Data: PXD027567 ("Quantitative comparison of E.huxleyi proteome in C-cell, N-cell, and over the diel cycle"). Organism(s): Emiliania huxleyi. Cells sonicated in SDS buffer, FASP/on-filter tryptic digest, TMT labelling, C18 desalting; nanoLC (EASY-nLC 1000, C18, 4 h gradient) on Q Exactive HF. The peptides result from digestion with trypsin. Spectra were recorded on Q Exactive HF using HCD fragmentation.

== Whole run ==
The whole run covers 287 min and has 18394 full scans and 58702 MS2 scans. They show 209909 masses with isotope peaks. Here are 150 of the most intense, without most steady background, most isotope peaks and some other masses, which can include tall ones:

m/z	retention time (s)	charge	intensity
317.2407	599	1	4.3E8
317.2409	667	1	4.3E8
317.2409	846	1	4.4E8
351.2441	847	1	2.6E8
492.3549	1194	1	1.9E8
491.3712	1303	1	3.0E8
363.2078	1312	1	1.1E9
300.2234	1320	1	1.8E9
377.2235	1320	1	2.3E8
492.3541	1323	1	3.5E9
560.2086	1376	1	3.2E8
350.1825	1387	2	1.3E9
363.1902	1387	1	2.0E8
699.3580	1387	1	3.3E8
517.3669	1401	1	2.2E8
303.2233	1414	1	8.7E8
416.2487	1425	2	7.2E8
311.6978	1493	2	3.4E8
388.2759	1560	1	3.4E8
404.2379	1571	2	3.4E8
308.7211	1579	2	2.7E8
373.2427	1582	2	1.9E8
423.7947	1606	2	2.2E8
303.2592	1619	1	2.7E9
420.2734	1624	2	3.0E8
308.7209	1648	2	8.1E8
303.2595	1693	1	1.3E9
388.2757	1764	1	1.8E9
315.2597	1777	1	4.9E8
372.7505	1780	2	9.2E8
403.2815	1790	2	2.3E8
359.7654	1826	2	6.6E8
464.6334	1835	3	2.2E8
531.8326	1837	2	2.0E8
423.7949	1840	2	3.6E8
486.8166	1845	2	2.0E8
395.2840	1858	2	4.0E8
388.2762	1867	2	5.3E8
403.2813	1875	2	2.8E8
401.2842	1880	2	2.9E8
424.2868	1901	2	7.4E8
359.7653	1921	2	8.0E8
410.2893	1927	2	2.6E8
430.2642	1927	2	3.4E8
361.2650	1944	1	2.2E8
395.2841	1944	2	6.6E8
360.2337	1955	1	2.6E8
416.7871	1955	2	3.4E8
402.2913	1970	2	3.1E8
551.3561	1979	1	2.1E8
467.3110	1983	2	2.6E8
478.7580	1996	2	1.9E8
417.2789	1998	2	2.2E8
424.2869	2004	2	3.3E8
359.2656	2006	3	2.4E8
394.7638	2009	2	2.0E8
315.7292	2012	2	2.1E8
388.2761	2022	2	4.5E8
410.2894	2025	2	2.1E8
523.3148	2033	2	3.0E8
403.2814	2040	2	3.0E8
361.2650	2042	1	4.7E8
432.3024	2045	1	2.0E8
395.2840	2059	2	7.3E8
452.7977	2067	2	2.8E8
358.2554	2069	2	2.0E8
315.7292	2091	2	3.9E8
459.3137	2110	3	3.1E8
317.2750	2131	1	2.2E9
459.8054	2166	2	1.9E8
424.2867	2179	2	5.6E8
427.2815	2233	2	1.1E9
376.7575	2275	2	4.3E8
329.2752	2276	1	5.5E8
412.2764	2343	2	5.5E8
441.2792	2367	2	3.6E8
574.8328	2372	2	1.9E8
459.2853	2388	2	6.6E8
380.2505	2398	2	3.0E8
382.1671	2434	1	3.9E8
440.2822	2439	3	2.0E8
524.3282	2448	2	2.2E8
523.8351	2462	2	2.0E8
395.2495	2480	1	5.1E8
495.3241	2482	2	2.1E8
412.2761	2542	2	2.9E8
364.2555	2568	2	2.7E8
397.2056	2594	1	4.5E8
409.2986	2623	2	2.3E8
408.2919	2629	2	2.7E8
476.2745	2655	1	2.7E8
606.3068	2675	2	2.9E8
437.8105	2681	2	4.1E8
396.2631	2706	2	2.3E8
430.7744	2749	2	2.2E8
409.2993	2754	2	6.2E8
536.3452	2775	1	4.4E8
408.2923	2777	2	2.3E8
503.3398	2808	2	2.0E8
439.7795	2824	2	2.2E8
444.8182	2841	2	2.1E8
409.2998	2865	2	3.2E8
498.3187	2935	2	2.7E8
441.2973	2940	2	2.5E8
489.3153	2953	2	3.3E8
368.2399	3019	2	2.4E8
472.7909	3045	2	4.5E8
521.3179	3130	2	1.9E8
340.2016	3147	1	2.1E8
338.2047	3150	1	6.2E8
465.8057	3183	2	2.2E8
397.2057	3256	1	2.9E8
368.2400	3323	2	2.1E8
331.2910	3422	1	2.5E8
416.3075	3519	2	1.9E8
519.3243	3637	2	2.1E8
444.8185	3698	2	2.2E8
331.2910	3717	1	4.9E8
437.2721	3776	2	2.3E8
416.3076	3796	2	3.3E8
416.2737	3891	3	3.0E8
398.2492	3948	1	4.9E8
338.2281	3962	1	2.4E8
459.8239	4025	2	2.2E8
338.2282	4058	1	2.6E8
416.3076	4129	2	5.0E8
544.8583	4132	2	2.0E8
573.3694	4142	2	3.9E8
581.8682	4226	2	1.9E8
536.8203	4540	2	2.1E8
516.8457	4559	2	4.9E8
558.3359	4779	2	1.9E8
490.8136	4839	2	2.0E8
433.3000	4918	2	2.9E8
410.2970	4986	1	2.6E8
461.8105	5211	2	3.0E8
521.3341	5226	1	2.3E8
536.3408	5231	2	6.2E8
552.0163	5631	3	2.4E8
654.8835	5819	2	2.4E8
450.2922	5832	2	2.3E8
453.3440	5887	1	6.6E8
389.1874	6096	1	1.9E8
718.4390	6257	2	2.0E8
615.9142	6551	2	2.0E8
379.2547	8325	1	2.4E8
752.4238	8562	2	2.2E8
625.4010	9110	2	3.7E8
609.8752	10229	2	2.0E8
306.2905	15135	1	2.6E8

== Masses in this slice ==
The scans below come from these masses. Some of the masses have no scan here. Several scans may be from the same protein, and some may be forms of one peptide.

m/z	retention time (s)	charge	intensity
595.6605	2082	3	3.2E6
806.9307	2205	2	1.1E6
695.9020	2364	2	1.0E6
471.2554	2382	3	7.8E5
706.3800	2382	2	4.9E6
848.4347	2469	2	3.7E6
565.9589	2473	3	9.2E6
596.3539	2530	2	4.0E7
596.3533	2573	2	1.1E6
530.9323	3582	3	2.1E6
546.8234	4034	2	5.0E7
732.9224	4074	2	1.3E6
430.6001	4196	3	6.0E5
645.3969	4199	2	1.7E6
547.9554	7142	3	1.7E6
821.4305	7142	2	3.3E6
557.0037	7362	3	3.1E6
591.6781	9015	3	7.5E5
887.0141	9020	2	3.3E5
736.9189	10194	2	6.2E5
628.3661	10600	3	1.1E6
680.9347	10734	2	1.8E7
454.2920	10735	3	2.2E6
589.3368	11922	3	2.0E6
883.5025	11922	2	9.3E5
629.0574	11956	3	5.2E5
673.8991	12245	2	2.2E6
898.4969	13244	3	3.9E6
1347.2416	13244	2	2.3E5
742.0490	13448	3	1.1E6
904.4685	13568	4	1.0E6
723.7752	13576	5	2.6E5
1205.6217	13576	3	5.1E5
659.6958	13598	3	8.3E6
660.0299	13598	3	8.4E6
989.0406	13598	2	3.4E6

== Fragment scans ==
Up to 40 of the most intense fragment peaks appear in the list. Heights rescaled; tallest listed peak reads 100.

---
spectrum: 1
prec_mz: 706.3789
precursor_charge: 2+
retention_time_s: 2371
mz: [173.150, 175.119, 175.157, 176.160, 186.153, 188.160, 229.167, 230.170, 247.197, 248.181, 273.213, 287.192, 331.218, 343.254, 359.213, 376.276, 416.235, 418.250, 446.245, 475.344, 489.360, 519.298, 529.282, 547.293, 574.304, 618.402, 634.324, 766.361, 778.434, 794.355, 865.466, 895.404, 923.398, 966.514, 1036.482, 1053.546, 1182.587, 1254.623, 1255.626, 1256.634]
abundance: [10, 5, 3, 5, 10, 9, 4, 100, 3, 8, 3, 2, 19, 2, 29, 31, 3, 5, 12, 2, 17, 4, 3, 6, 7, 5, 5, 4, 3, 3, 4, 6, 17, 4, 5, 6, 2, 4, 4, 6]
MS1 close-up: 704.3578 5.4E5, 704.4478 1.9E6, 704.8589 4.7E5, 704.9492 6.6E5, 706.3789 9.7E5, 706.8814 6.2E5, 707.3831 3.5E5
Candidate: [+229.1629]-ESTSC[+57.0215]ELK[+229.1629], 0.99
From: Small ribosomal subunit protein eS1 (EMIHUDRAFT_438398, R1BFR6)
Annotation: {"230.170": "whole tag", "331.218": "a1", "359.213": "b1", "376.276": "y1", "418.250": "a2", "446.245": "b2", "489.360": "y2", "519.298": "a3", "529.282": "b3-H2O", "547.293": "b3", "618.402": "y3", "634.324": "b4", "766.361": "a5", "778.434": "y4", "794.355": "b5", "865.466": "y5", "895.404": "a6", "923.398": "b6", "966.514": "y6", "1036.482": "b7", "1053.546": "y7"}

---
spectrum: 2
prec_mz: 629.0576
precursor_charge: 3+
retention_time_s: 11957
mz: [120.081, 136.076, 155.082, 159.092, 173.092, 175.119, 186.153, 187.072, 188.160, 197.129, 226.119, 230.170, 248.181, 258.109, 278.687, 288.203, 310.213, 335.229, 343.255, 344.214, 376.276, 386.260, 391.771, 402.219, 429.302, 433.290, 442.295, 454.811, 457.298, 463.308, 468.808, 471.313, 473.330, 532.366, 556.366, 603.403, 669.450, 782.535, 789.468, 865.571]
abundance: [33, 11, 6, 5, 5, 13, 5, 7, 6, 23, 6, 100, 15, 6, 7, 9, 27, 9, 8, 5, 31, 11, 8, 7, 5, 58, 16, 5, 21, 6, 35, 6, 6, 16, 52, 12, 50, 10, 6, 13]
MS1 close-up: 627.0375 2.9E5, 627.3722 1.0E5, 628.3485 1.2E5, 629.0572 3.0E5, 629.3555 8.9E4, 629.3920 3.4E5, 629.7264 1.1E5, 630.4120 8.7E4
Candidate: [+229.1629]-NIVLLTAAAGEAVK[+229.1629]G, 0.99
From: Gamma glutamate 5-kinase (EMIHUDRAFT_74181, R1E8R8)
Annotation: {"230.170": "whole tag", "258.109": "int. AGE", "344.214": "b1", "429.302": "a2", "457.298": "b2", "532.366": "y3", "556.366": "b3", "603.403": "y4", "669.450": "b4", "782.535": "b5", "789.468": "y6", "865.571": "b6-H2O"}

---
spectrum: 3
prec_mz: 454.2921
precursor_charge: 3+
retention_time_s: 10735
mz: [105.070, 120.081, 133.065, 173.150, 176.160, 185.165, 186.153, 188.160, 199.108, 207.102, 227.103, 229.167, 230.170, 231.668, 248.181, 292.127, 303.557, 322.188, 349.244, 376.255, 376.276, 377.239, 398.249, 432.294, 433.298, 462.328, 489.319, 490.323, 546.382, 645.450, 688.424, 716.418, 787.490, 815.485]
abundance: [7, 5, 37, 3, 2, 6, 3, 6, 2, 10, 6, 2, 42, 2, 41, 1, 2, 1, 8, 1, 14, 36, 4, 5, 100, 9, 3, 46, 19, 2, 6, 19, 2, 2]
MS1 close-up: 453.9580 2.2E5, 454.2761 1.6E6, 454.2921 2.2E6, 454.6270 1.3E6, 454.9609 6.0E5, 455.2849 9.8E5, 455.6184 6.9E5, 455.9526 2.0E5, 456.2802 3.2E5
Candidate: [+229.1629]-FIPEVIGK[+229.1629], 0.99
From: Small ribosomal subunit protein eS1 (EMIHUDRAFT_438398, R1BFR6)
Annotation: {"120.081": "imm. F", "199.108": "int. PE-CO", "227.103": "int. PE", "230.170": "whole tag", "349.244": "a1", "376.276": "y1", "377.239": "b1", "433.298": "y2", "462.328": "a2", "490.323": "b2", "546.382": "y3", "645.450": "y4", "688.424": "a4", "716.418": "b4", "787.490": "a5", "815.485": "b5"}

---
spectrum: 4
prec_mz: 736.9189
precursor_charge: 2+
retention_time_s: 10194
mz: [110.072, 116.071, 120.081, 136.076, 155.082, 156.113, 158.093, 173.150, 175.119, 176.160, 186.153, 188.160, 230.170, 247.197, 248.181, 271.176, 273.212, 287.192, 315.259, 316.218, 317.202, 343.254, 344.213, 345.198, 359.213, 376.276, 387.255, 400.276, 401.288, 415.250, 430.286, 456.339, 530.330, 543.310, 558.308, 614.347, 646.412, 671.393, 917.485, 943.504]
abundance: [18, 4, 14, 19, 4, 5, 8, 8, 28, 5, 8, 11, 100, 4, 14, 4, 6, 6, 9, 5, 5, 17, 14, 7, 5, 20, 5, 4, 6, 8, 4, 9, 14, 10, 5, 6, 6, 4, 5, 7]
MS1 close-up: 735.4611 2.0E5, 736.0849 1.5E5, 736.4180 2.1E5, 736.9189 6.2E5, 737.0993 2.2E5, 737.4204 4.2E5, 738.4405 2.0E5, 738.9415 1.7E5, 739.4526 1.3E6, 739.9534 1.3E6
Candidate: [+229.1629]-NAQATLDELLR, 0.99
From: Gamma glutamate 5-kinase (EMIHUDRAFT_74181, R1E8R8)
Annotation: {"158.093": "y1-NH3", "175.119": "y1", "230.170": "whole tag", "271.176": "y2-NH3", "316.218": "a1", "344.213": "b1", "387.255": "a2", "401.288": "y3", "415.250": "b2", "530.330": "y4", "543.310": "b3", "614.347": "b4", "943.504": "b7"}

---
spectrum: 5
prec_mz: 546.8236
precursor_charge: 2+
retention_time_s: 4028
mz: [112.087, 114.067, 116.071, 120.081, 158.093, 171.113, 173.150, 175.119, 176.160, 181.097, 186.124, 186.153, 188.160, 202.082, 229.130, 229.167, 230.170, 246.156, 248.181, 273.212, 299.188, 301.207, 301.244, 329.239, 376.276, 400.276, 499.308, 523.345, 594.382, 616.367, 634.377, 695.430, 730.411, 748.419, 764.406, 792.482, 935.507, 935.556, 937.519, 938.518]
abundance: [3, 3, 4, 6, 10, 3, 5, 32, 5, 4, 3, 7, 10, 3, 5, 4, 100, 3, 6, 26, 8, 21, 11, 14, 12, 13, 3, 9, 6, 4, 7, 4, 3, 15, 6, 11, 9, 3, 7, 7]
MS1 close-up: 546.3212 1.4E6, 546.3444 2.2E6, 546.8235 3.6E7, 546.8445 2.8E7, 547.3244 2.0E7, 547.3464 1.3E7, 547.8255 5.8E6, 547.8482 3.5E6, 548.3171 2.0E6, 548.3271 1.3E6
Candidate: [+229.1629]-VAFSNVAR, 0.99
From: Uncharacterized protein (EHUX00137_LOCUS23028, A0A6V2SBK9)
Annotation: {"112.087": "imm. R-NH3", "120.081": "imm. F", "158.093": "y1-NH3", "175.119": "y1", "229.130": "y2-NH3", "230.170": "whole tag", "246.156": "y2", "301.244": "a1", "329.239": "b1", "400.276": "b2", "616.367": "b4-H2O", "634.377": "b4", "730.411": "b5-H2O", "748.419": "b5", "764.406": "y7"}

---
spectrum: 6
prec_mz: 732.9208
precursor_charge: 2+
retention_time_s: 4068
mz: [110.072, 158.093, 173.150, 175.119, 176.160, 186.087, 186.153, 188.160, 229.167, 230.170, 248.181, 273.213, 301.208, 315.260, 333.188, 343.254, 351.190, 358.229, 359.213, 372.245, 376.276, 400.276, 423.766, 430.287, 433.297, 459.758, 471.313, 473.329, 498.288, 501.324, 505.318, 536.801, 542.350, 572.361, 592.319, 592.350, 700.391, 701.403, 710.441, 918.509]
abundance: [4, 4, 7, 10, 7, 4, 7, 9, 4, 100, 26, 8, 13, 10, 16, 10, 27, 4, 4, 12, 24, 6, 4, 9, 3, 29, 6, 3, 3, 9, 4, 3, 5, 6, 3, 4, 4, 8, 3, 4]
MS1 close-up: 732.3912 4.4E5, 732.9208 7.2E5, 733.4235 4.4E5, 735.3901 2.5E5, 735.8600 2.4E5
Candidate: [+229.1629]-LSAAEATSEK[+229.1629], 0.99
From: Methyl-accepting transducer domain-containing protein (EMIHUDRAFT_457734, R1ENB4)
Annotation: {"230.170": "whole tag", "315.260": "a1", "343.254": "b1", "376.276": "y1", "430.287": "b2", "473.329": "a3", "501.324": "b3", "505.318": "y2", "572.361": "b4", "592.350": "y3", "701.403": "b5"}

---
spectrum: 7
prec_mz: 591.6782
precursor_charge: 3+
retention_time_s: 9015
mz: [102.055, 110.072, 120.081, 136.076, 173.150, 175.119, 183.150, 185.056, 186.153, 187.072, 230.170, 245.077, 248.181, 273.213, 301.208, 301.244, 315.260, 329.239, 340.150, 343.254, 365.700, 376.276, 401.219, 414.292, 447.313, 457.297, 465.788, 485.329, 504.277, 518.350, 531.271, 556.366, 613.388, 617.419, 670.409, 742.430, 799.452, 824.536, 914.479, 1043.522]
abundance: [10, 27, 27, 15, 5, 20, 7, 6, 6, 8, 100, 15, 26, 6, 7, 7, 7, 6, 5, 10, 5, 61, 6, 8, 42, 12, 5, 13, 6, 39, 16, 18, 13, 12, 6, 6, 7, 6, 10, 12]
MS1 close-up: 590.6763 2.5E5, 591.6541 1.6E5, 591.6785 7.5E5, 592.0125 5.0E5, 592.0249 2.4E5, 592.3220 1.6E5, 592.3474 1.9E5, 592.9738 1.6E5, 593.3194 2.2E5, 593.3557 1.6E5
Candidate: [+229.1629]-INVGGEDELVAAK[+229.1629], 0.99
From: RNA helicase (EHUX00137_LOCUS41799, A0A7S3TQX3)
Annotation: {"102.055": "imm. E", "187.072": "int. GE", "230.170": "whole tag", "245.077": "int. ED", "315.260": "a1", "343.254": "b1", "376.276": "y1", "447.313": "y2", "457.297": "b2", "518.350": "y3", "556.366": "b3", "613.388": "b4", "617.419": "y4", "670.409": "b5", "799.452": "b6", "914.479": "b7", "1043.522": "b8"}

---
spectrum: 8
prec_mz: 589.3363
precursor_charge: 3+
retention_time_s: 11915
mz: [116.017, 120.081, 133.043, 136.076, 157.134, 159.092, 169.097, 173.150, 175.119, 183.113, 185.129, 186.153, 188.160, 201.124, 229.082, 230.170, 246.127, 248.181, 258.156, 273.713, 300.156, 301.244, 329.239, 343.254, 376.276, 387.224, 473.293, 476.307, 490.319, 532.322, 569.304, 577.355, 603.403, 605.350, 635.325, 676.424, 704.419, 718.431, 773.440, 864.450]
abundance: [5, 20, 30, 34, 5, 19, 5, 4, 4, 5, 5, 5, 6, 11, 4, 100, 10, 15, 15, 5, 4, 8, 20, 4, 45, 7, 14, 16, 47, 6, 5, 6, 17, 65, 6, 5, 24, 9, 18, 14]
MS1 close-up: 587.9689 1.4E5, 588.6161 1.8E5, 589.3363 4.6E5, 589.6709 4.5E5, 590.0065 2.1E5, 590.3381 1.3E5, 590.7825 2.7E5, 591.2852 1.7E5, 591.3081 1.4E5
Candidate: [+229.1629]-VFEVC[+57.0215]LADLNK[+229.1629], 0.99
From: Small ribosomal subunit protein eS1 (EMIHUDRAFT_438398, R1BFR6)
Annotation: {"120.081": "imm. F", "133.043": "imm. C(cam)", "157.134": "int. LA-CO", "185.129": "int. LA", "230.170": "whole tag", "300.156": "int. LAD", "301.244": "a1", "329.239": "b1", "376.276": "y1", "473.293": "y2-NH3", "476.307": "b2", "490.319": "y2", "577.355": "a3", "603.403": "y3", "605.350": "b3", "676.424": "a4", "704.419": "b4", "718.431": "y4", "864.450": "b5"}

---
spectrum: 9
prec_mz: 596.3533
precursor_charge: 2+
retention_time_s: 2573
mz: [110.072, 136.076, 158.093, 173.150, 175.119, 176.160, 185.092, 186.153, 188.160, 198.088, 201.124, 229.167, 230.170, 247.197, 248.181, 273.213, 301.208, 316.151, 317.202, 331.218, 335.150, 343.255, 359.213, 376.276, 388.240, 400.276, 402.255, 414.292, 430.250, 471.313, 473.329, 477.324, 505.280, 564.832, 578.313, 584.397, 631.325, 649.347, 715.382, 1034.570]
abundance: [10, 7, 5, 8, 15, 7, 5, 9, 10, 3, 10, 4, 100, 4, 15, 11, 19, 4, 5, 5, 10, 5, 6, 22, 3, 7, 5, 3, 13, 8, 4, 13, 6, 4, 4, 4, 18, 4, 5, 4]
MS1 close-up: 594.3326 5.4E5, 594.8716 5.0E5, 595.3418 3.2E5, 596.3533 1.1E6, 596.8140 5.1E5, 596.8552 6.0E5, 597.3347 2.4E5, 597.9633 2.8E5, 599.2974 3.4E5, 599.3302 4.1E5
Candidate: [+229.1629]-AEIGDTK[+229.1629], 0.95
From: Uncharacterized protein (EHUX00137_LOCUS23028, A0A6V2SBK9)
Annotation: {"230.170": "whole tag", "273.213": "a1", "301.208": "b1", "376.276": "y1", "402.255": "a2", "430.250": "b2", "477.324": "y2", "715.382": "b5"}

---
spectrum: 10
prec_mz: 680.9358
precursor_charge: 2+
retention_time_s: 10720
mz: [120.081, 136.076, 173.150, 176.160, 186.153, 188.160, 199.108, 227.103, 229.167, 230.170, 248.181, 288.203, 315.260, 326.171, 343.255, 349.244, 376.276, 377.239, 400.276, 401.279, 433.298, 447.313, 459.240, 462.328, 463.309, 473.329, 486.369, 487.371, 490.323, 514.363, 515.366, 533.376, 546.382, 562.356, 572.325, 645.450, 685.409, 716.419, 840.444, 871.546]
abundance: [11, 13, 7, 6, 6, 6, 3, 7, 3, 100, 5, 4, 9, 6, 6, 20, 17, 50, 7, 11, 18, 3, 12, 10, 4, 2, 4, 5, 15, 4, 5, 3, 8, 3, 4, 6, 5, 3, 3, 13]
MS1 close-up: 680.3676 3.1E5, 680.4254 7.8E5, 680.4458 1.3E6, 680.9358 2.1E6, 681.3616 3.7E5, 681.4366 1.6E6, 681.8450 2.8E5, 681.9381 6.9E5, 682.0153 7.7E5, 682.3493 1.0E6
The same neutral mass as scan 3, in a different charge state and at about the same time. The peaks in common include scan 3's b1, b2, b4, y1, y2, y3 and y4.
Candidate: [+229.1629]-FIPEVIGK[+229.1629], 0.99
From: Small ribosomal subunit protein eS1 (EMIHUDRAFT_438398, R1BFR6)
Annotation: {"120.081": "imm. F", "199.108": "int. PE-CO", "227.103": "int. PE", "230.170": "whole tag", "326.171": "int. PEV", "349.244": "a1", "376.276": "y1", "377.239": "b1", "433.298": "y2", "462.328": "a2", "490.323": "b2", "546.382": "y3", "645.450": "y4", "716.419": "b4", "871.546": "y6"}

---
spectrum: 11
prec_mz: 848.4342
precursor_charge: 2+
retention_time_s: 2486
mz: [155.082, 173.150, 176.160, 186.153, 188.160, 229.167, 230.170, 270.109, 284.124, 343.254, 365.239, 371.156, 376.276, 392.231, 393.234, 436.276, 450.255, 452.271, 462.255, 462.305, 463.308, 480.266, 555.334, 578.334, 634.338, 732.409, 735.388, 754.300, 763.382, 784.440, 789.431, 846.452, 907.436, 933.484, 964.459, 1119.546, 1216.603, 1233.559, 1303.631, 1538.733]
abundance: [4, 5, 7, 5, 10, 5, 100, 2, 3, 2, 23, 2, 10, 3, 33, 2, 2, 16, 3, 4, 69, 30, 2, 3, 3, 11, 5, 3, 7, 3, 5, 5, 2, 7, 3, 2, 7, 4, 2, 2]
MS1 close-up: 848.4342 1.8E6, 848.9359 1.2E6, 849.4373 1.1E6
Candidate: [+229.1629]-YSPGESGGPGDSK[+229.1629], 0.99
From: Uncharacterized protein (EHUX00137_LOCUS23028, A0A6V2SBK9)
Annotation: {"155.082": "int. PG", "230.170": "whole tag", "270.109": "int. PGD", "284.124": "int. PGE", "365.239": "a1", "371.156": "int. SPGE", "376.276": "y1", "393.234": "b1", "452.271": "a2", "462.255": "b2-H2O", "463.308": "y2", "480.266": "b2", "578.334": "y3", "634.338": "b4", "732.409": "y5", "735.388": "a5", "763.382": "b5", "789.431": "y6", "846.452": "y7", "907.436": "b7", "933.484": "y8", "964.459": "b8", "1119.546": "y10", "1216.603": "y11", "1233.559": "b11", "1303.631": "y12"}

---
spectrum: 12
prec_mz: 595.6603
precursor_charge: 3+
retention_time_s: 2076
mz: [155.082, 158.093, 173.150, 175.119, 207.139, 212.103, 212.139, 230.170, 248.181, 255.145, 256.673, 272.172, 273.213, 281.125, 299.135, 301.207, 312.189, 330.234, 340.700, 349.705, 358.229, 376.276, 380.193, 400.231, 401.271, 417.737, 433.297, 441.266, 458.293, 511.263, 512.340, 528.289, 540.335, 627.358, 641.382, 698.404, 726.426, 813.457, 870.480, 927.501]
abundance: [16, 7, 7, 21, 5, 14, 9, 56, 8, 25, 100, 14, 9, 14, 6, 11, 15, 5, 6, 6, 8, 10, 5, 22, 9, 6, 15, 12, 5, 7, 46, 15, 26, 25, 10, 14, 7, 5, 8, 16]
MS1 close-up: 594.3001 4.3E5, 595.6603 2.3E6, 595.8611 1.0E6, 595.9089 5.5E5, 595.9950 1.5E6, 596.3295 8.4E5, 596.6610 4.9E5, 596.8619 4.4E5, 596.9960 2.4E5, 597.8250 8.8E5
Candidate: [+229.1629]-QLQEELERWAPR via the M+1 peak, 0.20; LDLVVGTPGRLNDM[+15.9949]LR, 0.15; LDLVVGTP[+15.9949]GRLNDMLR, 0.05; none of these, 0.60
Annotation for the leading candidate: {"158.093": "y1-NH3", "175.119": "y1", "230.170": "whole tag", "255.145": "y2-NH3", "272.172": "y2", "330.234": "a1", "358.229": "b1", "927.501": "y7"}

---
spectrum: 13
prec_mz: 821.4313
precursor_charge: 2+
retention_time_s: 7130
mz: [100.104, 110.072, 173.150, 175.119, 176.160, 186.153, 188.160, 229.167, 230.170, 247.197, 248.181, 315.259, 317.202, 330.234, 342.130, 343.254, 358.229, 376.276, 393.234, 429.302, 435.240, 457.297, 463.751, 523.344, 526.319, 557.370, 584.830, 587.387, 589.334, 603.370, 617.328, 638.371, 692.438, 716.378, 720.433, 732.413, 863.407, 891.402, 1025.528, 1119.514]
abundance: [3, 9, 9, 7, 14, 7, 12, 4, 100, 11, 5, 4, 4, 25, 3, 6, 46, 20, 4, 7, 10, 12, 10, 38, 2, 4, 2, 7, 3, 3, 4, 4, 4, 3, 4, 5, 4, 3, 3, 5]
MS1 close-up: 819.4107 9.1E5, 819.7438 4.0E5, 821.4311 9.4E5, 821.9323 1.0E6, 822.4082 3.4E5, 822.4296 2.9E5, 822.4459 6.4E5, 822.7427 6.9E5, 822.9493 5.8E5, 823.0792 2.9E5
Candidate: [+229.1629]-QVC[+57.0215]GGC[+57.0215]LDFK[+229.1629], 0.99
From: Uncharacterized protein (EHUX00137_LOCUS23028, A0A6V2SBK9)
Annotation: {"230.170": "whole tag", "330.234": "a1", "358.229": "b1", "376.276": "y1", "429.302": "a2", "457.297": "b2", "523.344": "y2", "589.334": "a3", "617.328": "b3", "638.371": "y3", "863.407": "a6", "891.402": "b6", "1025.528": "y7", "1119.514": "b8"}

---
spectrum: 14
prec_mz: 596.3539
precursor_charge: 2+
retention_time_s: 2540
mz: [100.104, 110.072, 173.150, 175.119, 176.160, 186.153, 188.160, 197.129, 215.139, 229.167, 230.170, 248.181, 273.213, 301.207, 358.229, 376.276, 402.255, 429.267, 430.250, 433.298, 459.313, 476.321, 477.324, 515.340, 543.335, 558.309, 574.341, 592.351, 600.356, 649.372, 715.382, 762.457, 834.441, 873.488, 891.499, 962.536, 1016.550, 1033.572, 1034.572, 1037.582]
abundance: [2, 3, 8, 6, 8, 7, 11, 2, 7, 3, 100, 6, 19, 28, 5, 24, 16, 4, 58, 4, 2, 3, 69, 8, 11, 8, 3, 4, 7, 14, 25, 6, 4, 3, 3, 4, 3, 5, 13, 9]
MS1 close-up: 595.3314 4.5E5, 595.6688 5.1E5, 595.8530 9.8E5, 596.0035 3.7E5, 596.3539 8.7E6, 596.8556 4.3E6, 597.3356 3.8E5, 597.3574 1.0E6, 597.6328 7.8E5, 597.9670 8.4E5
The same precursor as scan 9. The peaks in common include scan 9's b1, b2, b5, y1 and y2.
Candidate: [+229.1629]-AEIGDTK[+229.1629], 0.99
From: Uncharacterized protein (EHUX00137_LOCUS23028, A0A6V2SBK9)
Annotation: {"230.170": "whole tag", "273.213": "a1", "301.207": "b1", "376.276": "y1", "402.255": "a2", "430.250": "b2", "459.313": "y2-H2O", "477.324": "y2", "515.340": "a3", "543.335": "b3", "574.341": "y3-H2O", "592.351": "y3", "600.356": "b4", "649.372": "y4", "715.382": "b5", "762.457": "y5", "873.488": "y6-H2O", "891.499": "y6"}

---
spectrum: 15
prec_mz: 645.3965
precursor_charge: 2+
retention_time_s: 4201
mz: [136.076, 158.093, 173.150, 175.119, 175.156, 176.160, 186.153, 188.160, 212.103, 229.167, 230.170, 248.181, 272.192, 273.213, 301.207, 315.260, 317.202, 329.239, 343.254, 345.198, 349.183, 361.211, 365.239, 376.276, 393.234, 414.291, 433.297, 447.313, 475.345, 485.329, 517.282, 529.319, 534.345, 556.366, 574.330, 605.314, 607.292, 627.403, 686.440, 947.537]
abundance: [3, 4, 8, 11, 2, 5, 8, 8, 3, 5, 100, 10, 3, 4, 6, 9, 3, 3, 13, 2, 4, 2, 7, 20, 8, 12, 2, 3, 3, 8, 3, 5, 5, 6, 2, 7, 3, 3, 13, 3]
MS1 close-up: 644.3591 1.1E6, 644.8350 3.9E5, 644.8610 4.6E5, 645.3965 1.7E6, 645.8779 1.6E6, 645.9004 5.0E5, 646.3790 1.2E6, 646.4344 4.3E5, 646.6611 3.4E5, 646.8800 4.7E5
Candidate: [+229.1629]-LAAAAESAK[+229.1629], 0.99
From: Methyl-accepting transducer domain-containing protein (EMIHUDRAFT_457734, R1ENB4)
Annotation: {"230.170": "whole tag", "315.260": "a1", "343.254": "b1", "376.276": "y1", "414.291": "b2", "447.313": "y2", "485.329": "b3", "534.345": "y3", "556.366": "b4", "627.403": "b5", "947.537": "y8"}

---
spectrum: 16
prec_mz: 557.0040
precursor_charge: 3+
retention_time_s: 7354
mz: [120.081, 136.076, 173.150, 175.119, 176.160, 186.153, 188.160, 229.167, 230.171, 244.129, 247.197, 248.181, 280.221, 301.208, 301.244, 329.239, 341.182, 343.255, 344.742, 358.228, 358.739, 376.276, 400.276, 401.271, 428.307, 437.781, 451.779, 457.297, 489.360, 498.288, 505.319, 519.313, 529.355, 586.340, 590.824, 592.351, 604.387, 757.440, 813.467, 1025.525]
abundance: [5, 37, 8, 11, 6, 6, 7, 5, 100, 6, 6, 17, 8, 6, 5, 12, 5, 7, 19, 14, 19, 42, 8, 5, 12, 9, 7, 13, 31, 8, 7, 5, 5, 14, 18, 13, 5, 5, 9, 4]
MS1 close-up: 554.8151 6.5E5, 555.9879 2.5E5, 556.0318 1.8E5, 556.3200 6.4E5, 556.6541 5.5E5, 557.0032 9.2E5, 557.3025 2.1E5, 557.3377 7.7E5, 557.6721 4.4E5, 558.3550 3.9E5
Candidate: [+229.1629]-K[+229.1629]EWYDIK[+229.1629], 0.99
From: Small ribosomal subunit protein eS1 (EMIHUDRAFT_438398, R1BFR6)
Annotation: {"136.076": "imm. Y", "230.171": "whole tag", "358.739": "b2²⁺", "376.276": "y1", "451.779": "b3²⁺", "489.360": "y2", "590.824": "b5²⁺", "604.387": "y3"}

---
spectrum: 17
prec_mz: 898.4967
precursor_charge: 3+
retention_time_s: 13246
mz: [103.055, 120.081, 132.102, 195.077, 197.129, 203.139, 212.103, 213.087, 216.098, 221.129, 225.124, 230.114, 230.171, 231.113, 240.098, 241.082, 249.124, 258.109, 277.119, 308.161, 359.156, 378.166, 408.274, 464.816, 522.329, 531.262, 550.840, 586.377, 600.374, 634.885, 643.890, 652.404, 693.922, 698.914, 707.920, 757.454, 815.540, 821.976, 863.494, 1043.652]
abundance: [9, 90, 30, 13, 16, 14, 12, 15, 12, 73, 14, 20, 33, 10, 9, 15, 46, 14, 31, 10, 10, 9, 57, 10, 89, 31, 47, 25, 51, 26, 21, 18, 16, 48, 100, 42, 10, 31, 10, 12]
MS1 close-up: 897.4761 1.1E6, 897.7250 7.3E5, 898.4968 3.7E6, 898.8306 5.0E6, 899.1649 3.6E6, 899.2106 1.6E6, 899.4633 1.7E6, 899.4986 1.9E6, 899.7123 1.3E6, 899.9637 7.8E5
Candidate: [+229.1629]-LK[+229.1629]DIDGVSQVETQEITFEAL, 0.99
From: Uncharacterized protein (EHUX00137_LOCUS23028, A0A6V2SBK9)
Annotation: {"120.081": "imm. F", "132.102": "y1", "203.139": "y2", "212.103": "int. TQ-H2O", "216.098": "int. SQ", "221.129": "int. TF-CO", "230.114": "int. TQ", "230.171": "whole tag", "231.113": "int. TF-H2O", "240.098": "int. QE-H2O", "249.124": "int. TF", "258.109": "int. QE", "277.119": "int. FE", "359.156": "int. ETQ", "378.166": "int. TFE", "408.274": "b3²⁺", "464.816": "b4²⁺", "522.329": "b5²⁺", "550.840": "b6²⁺", "586.377": "int. K[+229.1629]DI", "600.374": "b7²⁺", "634.885": "b8-H2O²⁺", "643.890": "b8²⁺", "698.914": "b9-H2O²⁺", "707.920": "b9²⁺", "757.454": "b10²⁺", "815.540": "b3", "821.976": "b11²⁺", "863.494": "b12-H2O²⁺", "1043.652": "b5"}

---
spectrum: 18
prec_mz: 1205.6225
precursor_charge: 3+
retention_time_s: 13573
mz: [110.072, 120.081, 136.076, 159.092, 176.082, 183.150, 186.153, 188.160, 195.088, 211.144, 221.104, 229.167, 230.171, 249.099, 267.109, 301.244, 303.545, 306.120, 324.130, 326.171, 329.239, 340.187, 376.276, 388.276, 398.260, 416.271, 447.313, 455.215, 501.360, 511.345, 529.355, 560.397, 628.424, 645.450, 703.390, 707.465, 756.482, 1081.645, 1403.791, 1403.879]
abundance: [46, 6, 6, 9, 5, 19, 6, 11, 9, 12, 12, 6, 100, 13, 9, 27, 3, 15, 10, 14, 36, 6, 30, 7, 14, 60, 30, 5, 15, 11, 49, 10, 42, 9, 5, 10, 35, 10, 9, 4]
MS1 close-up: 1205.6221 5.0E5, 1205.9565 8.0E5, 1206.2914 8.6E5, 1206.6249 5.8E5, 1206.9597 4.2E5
Candidate: [+229.1629]-VSIVQPLDEHGEWAGADYNPLEEEFLAK[+229.1629], 0.90
From: Uncharacterized protein (EHUX00137_LOCUS23028, A0A6V2SBK9)
Annotation: {"110.072": "imm. H", "120.081": "imm. F", "136.076": "imm. Y", "159.092": "imm. W", "183.150": "int. PL-CO", "195.088": "int. HG", "211.144": "int. PL", "230.171": "whole tag", "249.099": "int. EH-H2O", "267.109": "int. EH", "301.244": "a1", "306.120": "int. EHG-H2O", "324.130": "int. EHG", "326.171": "int. PLD", "329.239": "b1", "340.187": "int. PLE", "376.276": "y1", "388.276": "a2", "398.260": "b2-H2O", "416.271": "b2", "447.313": "y2", "455.215": "int. PLDE", "501.360": "a3", "511.345": "b3-H2O", "529.355": "b3", "560.397": "y3", "628.424": "b4", "707.465": "y4", "756.482": "b5", "1081.645": "b8"}

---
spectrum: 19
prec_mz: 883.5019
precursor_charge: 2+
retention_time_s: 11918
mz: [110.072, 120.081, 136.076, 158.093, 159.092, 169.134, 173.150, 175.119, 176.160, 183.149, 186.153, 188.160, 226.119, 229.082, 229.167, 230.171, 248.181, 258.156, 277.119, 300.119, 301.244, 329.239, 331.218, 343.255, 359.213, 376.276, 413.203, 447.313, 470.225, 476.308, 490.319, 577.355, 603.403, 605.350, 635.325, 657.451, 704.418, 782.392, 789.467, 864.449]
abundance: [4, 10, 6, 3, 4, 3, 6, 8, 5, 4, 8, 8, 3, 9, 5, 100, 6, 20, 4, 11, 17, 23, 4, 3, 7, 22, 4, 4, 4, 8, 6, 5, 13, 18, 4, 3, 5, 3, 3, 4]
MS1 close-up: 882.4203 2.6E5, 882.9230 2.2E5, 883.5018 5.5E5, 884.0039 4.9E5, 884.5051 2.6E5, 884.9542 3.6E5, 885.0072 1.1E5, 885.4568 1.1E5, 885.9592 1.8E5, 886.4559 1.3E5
The same neutral mass as scan 8, in a different charge state and at about the same time. The peaks in common include scan 8's b1, b2, b3, b4, b5, y1, y2 and y3.
Candidate: [+229.1629]-VFEVC[+57.0215]LADLNK[+229.1629], 0.99
From: Small ribosomal subunit protein eS1 (EMIHUDRAFT_438398, R1BFR6)
Annotation: {"120.081": "imm. F", "230.171": "whole tag", "301.244": "a1", "329.239": "b1", "376.276": "y1", "476.308": "b2", "490.319": "y2", "577.355": "a3", "603.403": "y3", "605.350": "b3", "704.418": "b4", "789.467": "y5", "864.449": "b5"}

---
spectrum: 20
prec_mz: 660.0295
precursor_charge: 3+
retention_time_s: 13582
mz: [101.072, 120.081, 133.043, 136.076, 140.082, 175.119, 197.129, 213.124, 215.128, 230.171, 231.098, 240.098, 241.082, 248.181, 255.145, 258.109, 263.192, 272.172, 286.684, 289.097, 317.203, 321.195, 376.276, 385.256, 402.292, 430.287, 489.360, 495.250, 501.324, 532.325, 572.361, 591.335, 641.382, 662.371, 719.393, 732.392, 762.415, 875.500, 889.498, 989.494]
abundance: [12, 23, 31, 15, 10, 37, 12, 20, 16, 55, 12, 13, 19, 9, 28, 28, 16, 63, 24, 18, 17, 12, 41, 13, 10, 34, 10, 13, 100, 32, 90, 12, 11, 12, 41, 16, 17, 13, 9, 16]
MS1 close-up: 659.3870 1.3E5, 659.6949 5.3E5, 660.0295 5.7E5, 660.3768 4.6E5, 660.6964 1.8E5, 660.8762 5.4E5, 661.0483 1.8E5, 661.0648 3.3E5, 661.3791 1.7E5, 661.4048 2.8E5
Candidate: [+229.1629]-SLAAC[+57.0215]QELLTEFLPR via the M+1 peak, 0.99
From: Uncharacterized protein (EHUX00137_LOCUS23028, A0A6V2SBK9)
Annotation: {"101.072": "imm. Q", "120.081": "imm. F", "133.043": "imm. C(cam)", "175.119": "y1", "230.171": "whole tag", "231.098": "int. TE", "240.098": "int. QE-H2O", "255.145": "y2-NH3", "258.109": "int. QE", "272.172": "y2", "289.097": "int. C[+57.0215]Q", "317.203": "b1", "385.256": "y3", "402.292": "a2", "430.287": "b2", "501.324": "b3", "532.325": "y4", "572.361": "b4", "732.392": "b5", "762.415": "y6", "875.500": "y7", "989.494": "b7"}

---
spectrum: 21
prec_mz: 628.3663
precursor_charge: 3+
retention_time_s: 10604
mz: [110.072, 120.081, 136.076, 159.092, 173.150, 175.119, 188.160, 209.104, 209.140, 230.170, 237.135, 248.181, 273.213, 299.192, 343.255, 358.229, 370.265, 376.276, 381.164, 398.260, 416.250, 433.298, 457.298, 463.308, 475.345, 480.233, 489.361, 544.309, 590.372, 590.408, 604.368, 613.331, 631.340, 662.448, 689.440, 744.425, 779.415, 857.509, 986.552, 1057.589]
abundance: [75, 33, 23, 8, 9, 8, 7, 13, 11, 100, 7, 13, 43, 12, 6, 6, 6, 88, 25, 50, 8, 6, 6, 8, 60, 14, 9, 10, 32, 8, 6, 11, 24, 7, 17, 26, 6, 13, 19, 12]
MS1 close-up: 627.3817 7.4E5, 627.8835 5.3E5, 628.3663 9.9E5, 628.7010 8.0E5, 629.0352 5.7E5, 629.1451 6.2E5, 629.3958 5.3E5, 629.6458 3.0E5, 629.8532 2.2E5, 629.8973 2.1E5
Candidate: [+229.1629]-WQSLIEAHVDVK[+229.1629], 0.99
From: Small ribosomal subunit protein eS1 (EMIHUDRAFT_438398, R1BFR6)
Annotation: {"110.072": "imm. H", "159.092": "imm. W", "209.104": "int. AH", "209.140": "int. HV-CO", "230.170": "whole tag", "237.135": "int. HV", "376.276": "y1", "416.250": "b1", "475.345": "y2", "544.309": "b2", "590.372": "y3", "613.331": "b3-H2O", "631.340": "b3", "689.440": "y4", "744.425": "b4", "857.509": "b5", "986.552": "b6", "1057.589": "b7"}

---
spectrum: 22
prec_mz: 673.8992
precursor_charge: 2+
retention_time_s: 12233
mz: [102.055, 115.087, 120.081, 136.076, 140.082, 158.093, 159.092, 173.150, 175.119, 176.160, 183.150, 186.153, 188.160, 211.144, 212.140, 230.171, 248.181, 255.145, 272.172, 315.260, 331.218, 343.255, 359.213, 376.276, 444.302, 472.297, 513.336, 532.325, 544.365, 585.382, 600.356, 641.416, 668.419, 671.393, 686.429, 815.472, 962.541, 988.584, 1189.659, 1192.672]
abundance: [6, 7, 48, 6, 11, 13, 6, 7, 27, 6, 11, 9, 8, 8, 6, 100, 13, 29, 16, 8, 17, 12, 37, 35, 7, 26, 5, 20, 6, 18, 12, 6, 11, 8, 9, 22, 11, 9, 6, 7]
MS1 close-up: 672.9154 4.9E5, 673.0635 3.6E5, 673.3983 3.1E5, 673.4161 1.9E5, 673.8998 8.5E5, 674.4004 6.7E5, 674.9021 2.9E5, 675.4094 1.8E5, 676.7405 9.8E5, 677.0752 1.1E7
Candidate: [+229.1629]-ELLTEFLPR, 0.99
From: Uncharacterized protein (EHUX00137_LOCUS23028, A0A6V2SBK9)
Annotation: {"102.055": "imm. E", "120.081": "imm. F", "158.093": "y1-NH3", "175.119": "y1", "183.150": "int. LP-CO", "211.144": "int. LP", "230.171": "whole tag", "255.145": "y2-NH3", "272.172": "y2", "331.218": "a1", "359.213": "b1", "444.302": "a2", "472.297": "b2", "532.325": "y4", "585.382": "b3", "668.419": "b4-H2O", "686.429": "b4", "815.472": "b5", "962.541": "b6", "988.584": "y8"}

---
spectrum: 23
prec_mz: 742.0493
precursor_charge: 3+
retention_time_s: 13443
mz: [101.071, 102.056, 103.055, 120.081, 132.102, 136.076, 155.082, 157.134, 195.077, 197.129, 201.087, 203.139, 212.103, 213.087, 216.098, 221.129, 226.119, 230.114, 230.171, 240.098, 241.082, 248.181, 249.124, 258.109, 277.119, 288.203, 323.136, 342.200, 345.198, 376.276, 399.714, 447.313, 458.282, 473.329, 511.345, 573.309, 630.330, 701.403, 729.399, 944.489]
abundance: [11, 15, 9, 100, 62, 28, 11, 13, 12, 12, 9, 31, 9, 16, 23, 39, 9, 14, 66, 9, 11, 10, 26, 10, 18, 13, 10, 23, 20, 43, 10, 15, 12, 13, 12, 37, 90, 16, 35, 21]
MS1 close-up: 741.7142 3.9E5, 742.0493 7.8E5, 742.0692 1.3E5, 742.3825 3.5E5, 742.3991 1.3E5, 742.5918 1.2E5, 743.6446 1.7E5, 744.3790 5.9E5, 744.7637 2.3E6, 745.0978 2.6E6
Candidate: [+229.1629]-DIDGVSQVETQEITFEAL via the M+1 peak, 0.90
From: Uncharacterized protein (EHUX00137_LOCUS23028, A0A6V2SBK9)
Annotation: {"101.071": "imm. Q", "102.056": "imm. E", "120.081": "imm. F", "132.102": "y1", "201.087": "int. EA", "203.139": "y2", "212.103": "int. TQ-H2O", "216.098": "int. SQ", "221.129": "int. TF-CO", "230.114": "int. TQ", "230.171": "whole tag", "240.098": "int. QE-H2O", "249.124": "int. TF", "258.109": "int. QE", "277.119": "int. FE", "345.198": "b1", "458.282": "b2", "573.309": "b3", "630.330": "b4", "701.403": "a5", "729.399": "b5", "944.489": "b7"}

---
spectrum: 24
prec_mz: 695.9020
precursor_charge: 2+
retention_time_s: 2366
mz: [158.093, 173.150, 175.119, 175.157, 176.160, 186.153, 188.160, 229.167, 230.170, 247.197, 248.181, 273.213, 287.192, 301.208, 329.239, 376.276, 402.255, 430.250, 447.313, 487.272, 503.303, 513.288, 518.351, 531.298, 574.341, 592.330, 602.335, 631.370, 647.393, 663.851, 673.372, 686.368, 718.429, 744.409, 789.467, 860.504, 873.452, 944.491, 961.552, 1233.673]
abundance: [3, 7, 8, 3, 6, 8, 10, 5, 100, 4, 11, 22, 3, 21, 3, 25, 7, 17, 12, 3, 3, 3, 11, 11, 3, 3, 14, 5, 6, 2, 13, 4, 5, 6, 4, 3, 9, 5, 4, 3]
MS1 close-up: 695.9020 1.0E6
Candidate: [+229.1629]-AETAAAEAAK[+229.1629], 0.99
From: Methyl-accepting transducer domain-containing protein (EMIHUDRAFT_457734, R1ENB4)
Annotation: {"230.170": "whole tag", "273.213": "a1", "301.208": "b1", "376.276": "y1", "402.255": "a2", "430.250": "b2", "447.313": "y2", "503.303": "a3", "513.288": "b3-H2O", "518.351": "y3", "531.298": "b3", "574.341": "a4", "602.335": "b4", "647.393": "y4", "673.372": "b5", "718.429": "y5", "744.409": "b6", "789.467": "y6", "860.504": "y7", "873.452": "b7", "944.491": "b8", "961.552": "y8"}

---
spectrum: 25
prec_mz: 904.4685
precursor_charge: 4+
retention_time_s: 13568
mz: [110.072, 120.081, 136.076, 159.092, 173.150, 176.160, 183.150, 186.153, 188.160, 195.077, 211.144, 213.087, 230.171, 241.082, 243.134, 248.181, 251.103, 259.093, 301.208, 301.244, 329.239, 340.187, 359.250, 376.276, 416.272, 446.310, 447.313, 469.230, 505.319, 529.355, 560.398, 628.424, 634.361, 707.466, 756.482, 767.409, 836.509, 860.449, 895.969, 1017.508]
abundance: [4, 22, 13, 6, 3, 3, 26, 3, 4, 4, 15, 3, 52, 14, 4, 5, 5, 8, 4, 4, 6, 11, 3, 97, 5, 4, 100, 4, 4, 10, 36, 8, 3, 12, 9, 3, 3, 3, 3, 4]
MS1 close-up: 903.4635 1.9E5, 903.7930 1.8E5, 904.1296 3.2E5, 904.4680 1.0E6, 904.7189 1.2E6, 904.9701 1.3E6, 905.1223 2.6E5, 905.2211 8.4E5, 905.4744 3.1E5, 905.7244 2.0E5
The same neutral mass as scan 18, in a different charge state and at about the same time. The peaks in common include scan 18's b2, b3, b4, b5, y1, y2, y3 and y4.
Candidate: [+229.1629]-VSIVQPLDEHGEWAGADYNPLEEEFLAK[+229.1629], 0.99
From: Uncharacterized protein (EHUX00137_LOCUS23028, A0A6V2SBK9)
Annotation: {"110.072": "imm. H", "120.081": "imm. F", "136.076": "imm. Y", "159.092": "imm. W", "183.150": "int. PL-CO", "211.144": "int. PL", "230.171": "whole tag", "241.082": "int. EE-H2O", "243.134": "int. LE", "259.093": "int. EE", "301.244": "a1", "329.239": "b1", "340.187": "int. PLE", "359.250": "y1-NH3", "376.276": "y1", "416.272": "b2", "447.313": "y2", "469.230": "int. PLEE", "529.355": "b3", "560.398": "y3", "628.424": "b4", "707.466": "y4", "756.482": "b5", "767.409": "b12²⁺", "836.509": "y5", "860.449": "b13²⁺", "895.969": "b14²⁺", "1017.508": "b17²⁺"}

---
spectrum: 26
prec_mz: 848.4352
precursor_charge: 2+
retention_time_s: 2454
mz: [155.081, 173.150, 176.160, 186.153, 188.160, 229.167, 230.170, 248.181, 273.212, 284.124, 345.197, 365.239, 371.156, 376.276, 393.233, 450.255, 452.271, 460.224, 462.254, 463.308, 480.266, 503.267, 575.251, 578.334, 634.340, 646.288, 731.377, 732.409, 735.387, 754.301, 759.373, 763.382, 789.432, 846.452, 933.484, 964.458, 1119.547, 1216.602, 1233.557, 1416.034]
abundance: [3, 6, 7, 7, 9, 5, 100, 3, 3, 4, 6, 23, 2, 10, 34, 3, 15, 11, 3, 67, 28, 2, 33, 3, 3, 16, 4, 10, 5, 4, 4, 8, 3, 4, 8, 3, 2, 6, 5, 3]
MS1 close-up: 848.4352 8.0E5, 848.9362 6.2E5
The same precursor as scan 11. The peaks in common include that scan's y2, y3, y5, y6, y7, y8, y10 and y11.
Candidate: [+229.1629]-YSPGESGGPGDSK[+229.1629], 0.99
From: Uncharacterized protein (EHUX00137_LOCUS23028, A0A6V2SBK9)
Annotation: {"155.081": "int. PG", "230.170": "whole tag", "284.124": "int. PGE", "365.239": "a1", "371.156": "int. SPGE", "376.276": "y1", "393.233": "b1", "452.271": "a2", "462.254": "b2-H2O", "463.308": "y2", "480.266": "b2", "578.334": "y3", "634.340": "b4", "732.409": "y5", "735.387": "a5", "763.382": "b5", "789.432": "y6", "846.452": "y7", "933.484": "y8", "964.458": "b8", "1119.547": "y10", "1216.602": "y11", "1233.557": "b11"}

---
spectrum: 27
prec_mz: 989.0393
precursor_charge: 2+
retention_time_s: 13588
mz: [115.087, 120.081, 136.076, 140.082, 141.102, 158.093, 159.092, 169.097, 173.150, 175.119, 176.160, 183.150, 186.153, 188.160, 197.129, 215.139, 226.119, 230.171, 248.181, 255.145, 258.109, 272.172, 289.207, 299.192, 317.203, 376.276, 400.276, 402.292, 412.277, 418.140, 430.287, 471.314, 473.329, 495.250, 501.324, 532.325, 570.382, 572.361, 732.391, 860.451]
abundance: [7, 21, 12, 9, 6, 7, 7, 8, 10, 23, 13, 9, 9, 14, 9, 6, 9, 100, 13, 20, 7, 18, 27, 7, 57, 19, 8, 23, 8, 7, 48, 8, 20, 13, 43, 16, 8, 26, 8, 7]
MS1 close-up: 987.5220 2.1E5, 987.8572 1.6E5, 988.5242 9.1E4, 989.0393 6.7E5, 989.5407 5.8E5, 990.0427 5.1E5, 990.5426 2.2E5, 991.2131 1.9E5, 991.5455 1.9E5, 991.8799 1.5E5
Relative to scan 22, the neutral mass is about 630.28 Da heavier. The peaks in common include that scan's y1, y2 and y4.
Candidate: [+229.1629]-SLAAC[+57.0215]QELLTEFLPR, 0.99
From: Uncharacterized protein (EHUX00137_LOCUS23028, A0A6V2SBK9)
Annotation: {"120.081": "imm. F", "158.093": "y1-NH3", "175.119": "y1", "197.129": "int. LT-H2O", "215.139": "int. LT", "230.171": "whole tag", "255.145": "y2-NH3", "258.109": "int. QE", "272.172": "y2", "289.207": "a1", "317.203": "b1", "402.292": "a2", "412.277": "b2-H2O", "418.140": "int. C[+57.0215]QE", "430.287": "b2", "473.329": "a3", "501.324": "b3", "532.325": "y4", "572.361": "b4", "732.391": "b5", "860.451": "b6"}

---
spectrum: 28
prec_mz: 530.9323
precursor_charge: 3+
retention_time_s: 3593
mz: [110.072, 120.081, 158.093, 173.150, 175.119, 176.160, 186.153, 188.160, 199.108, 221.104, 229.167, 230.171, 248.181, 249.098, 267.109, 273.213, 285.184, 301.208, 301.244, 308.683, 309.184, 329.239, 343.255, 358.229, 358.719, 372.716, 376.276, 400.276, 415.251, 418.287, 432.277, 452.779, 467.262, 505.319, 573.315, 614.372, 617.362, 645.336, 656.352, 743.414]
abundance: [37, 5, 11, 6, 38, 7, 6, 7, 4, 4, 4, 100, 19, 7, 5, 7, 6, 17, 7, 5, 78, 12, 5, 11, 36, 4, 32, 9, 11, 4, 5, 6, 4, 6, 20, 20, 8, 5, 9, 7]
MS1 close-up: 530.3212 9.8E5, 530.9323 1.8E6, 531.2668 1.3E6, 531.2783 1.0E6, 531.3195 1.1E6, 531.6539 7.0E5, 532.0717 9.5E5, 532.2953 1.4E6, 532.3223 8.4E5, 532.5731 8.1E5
Candidate: no reliable match

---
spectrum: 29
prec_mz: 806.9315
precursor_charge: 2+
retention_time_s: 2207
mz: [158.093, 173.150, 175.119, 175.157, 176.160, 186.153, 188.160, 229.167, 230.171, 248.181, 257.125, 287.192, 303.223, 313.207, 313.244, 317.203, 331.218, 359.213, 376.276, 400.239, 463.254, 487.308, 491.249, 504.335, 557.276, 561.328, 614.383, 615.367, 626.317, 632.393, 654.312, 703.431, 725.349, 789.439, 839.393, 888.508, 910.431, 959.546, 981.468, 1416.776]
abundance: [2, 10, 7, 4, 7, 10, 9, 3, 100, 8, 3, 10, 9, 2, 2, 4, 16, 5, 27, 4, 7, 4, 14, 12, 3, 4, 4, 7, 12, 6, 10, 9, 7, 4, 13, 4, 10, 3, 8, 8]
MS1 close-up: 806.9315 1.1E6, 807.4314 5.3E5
Candidate: [+229.1629]-TC[+57.0215]YANAAQQK[+229.1629], 0.99
From: Small ribosomal subunit protein eS1 (EMIHUDRAFT_438398, R1BFR6)
Annotation: {"230.171": "whole tag", "257.125": "int. QQ", "303.223": "a1", "331.218": "b1", "376.276": "y1", "463.254": "a2", "487.308": "y2-NH3", "491.249": "b2", "504.335": "y2", "614.383": "y3-H2O", "615.367": "y3-NH3", "626.317": "a3", "632.393": "y3", "654.312": "b3", "703.431": "y4", "725.349": "b4", "839.393": "b5", "888.508": "y6", "910.431": "b6", "959.546": "y7", "981.468": "b7"}

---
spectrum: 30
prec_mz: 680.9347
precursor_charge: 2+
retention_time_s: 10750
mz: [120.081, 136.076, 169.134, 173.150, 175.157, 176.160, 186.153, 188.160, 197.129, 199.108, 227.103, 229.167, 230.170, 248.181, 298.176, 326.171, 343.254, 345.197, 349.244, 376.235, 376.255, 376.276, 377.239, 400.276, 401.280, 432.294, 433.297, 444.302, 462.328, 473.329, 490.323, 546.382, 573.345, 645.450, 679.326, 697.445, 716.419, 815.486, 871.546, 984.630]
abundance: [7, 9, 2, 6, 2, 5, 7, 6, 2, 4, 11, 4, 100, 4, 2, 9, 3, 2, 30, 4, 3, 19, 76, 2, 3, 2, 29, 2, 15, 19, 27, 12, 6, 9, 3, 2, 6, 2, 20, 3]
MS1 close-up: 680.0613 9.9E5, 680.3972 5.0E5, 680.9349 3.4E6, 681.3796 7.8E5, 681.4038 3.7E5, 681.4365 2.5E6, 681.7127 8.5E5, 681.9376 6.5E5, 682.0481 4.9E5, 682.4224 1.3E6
Same neutral mass as scan 3, at another charge and at about the same time. The peaks in common include that scan's b1, b2, b4, b5, y1, y2, y3 and y4.
Candidate: [+229.1629]-FIPEVIGK[+229.1629], 0.99
From: Small ribosomal subunit protein eS1 (EMIHUDRAFT_438398, R1BFR6)
Annotation: {"120.081": "imm. F", "199.108": "int. PE-CO", "227.103": "int. PE", "230.170": "whole tag", "326.171": "int. PEV", "349.244": "a1", "376.276": "y1", "377.239": "b1", "433.297": "y2", "462.328": "a2", "490.323": "b2", "546.382": "y3", "645.450": "y4", "716.419": "b4", "815.486": "b5", "871.546": "y6", "984.630": "y7"}

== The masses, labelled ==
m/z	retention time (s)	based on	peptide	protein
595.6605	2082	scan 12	[+229.1629]-QLQEELERWAPR via the M+1 peak (only a guess)	-
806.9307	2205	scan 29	[+229.1629]-TC[+57.0215]YANAAQQK[+229.1629]	Small ribosomal subunit protein eS1 (R1BFR6)
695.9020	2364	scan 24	[+229.1629]-AETAAAEAAK[+229.1629]	Methyl-accepting transducer domain-containing protein (R1ENB4)
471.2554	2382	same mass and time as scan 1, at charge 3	[+229.1629]-ESTSC[+57.0215]ELK[+229.1629]	Small ribosomal subunit protein eS1 (R1BFR6)
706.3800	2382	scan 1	[+229.1629]-ESTSC[+57.0215]ELK[+229.1629]	Small ribosomal subunit protein eS1 (R1BFR6)
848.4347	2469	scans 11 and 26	[+229.1629]-YSPGESGGPGDSK[+229.1629]	Uncharacterized protein (A0A6V2SBK9)
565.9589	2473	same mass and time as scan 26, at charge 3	[+229.1629]-YSPGESGGPGDSK[+229.1629]	Uncharacterized protein (A0A6V2SBK9)
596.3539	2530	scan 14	[+229.1629]-AEIGDTK[+229.1629]	Uncharacterized protein (A0A6V2SBK9)
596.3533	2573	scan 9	[+229.1629]-AEIGDTK[+229.1629]	Uncharacterized protein (A0A6V2SBK9)
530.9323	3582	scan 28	no label	-
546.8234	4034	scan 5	[+229.1629]-VAFSNVAR	Uncharacterized protein (A0A6V2SBK9)
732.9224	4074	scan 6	[+229.1629]-LSAAEATSEK[+229.1629]	Methyl-accepting transducer domain-containing protein (R1ENB4)
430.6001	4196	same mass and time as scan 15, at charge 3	[+229.1629]-LAAAAESAK[+229.1629]	Methyl-accepting transducer domain-containing protein (R1ENB4)
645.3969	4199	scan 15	[+229.1629]-LAAAAESAK[+229.1629]	Methyl-accepting transducer domain-containing protein (R1ENB4)
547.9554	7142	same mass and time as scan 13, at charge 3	[+229.1629]-QVC[+57.0215]GGC[+57.0215]LDFK[+229.1629]	Uncharacterized protein (A0A6V2SBK9)
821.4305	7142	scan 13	[+229.1629]-QVC[+57.0215]GGC[+57.0215]LDFK[+229.1629]	Uncharacterized protein (A0A6V2SBK9)
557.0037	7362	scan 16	[+229.1629]-K[+229.1629]EWYDIK[+229.1629]	Small ribosomal subunit protein eS1 (R1BFR6)
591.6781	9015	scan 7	[+229.1629]-INVGGEDELVAAK[+229.1629]	RNA helicase (A0A7S3TQX3)
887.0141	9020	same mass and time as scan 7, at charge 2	[+229.1629]-INVGGEDELVAAK[+229.1629]	RNA helicase (A0A7S3TQX3)
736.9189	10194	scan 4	[+229.1629]-NAQATLDELLR	Gamma glutamate 5-kinase (R1E8R8)
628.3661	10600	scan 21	[+229.1629]-WQSLIEAHVDVK[+229.1629]	Small ribosomal subunit protein eS1 (R1BFR6)
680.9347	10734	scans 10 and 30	[+229.1629]-FIPEVIGK[+229.1629]	Small ribosomal subunit protein eS1 (R1BFR6)
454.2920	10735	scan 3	[+229.1629]-FIPEVIGK[+229.1629]	Small ribosomal subunit protein eS1 (R1BFR6)
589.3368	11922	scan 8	[+229.1629]-VFEVC[+57.0215]LADLNK[+229.1629]	Small ribosomal subunit protein eS1 (R1BFR6)
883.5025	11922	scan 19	[+229.1629]-VFEVC[+57.0215]LADLNK[+229.1629]	Small ribosomal subunit protein eS1 (R1BFR6)
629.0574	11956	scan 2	[+229.1629]-NIVLLTAAAGEAVK[+229.1629]G	Gamma glutamate 5-kinase (R1E8R8)
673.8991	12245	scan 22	[+229.1629]-ELLTEFLPR	Uncharacterized protein (A0A6V2SBK9)
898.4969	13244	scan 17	[+229.1629]-LK[+229.1629]DIDGVSQVETQEITFEAL	Uncharacterized protein (A0A6V2SBK9)
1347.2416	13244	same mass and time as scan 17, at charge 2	[+229.1629]-LK[+229.1629]DIDGVSQVETQEITFEAL	Uncharacterized protein (A0A6V2SBK9)
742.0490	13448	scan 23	[+229.1629]-DIDGVSQVETQEITFEAL via the M+1 peak	Uncharacterized protein (A0A6V2SBK9)
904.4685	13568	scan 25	[+229.1629]-VSIVQPLDEHGEWAGADYNPLEEEFLAK[+229.1629]	Uncharacterized protein (A0A6V2SBK9)
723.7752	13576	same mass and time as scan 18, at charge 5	[+229.1629]-VSIVQPLDEHGEWAGADYNPLEEEFLAK[+229.1629]	Uncharacterized protein (A0A6V2SBK9)
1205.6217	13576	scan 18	[+229.1629]-VSIVQPLDEHGEWAGADYNPLEEEFLAK[+229.1629]	Uncharacterized protein (A0A6V2SBK9)
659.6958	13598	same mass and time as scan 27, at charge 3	[+229.1629]-SLAAC[+57.0215]QELLTEFLPR	Uncharacterized protein (A0A6V2SBK9)
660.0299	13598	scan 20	[+229.1629]-SLAAC[+57.0215]QELLTEFLPR via the M+1 peak	Uncharacterized protein (A0A6V2SBK9)
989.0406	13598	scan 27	[+229.1629]-SLAAC[+57.0215]QELLTEFLPR	Uncharacterized protein (A0A6V2SBK9)

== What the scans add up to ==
- Scans 1, 3, 8, 10, 16, 19, 21, 29 and 30: 6 peptides of Small ribosomal subunit protein eS1 (EMIHUDRAFT_438398, R1BFR6). These scans cover residues 27-33, 65-75, 117-128, 153-162, 185-192 and 198-205 of its 276 residues.
- Scans 2 and 4: 2 peptides of Gamma glutamate 5-kinase (EMIHUDRAFT_74181, R1E8R8). These scans cover residues 137-147 and 396-410 of its 410 residues.
- Scans 5, 9, 11, 13, 14, 17, 18, 20, 22, 23, 25, 26 and 27: 9 peptides of Uncharacterized protein (EHUX00137_LOCUS23028, A0A6V2SBK9). These scans cover residues 44-58, 64-91 and 103-160 of its 160 residues.
- Scans 6, 15 and 24: 3 peptides of Methyl-accepting transducer domain-containing protein (EMIHUDRAFT_457734, R1ENB4). These scans cover residues 90-99 and 144-162 of its 361 residues.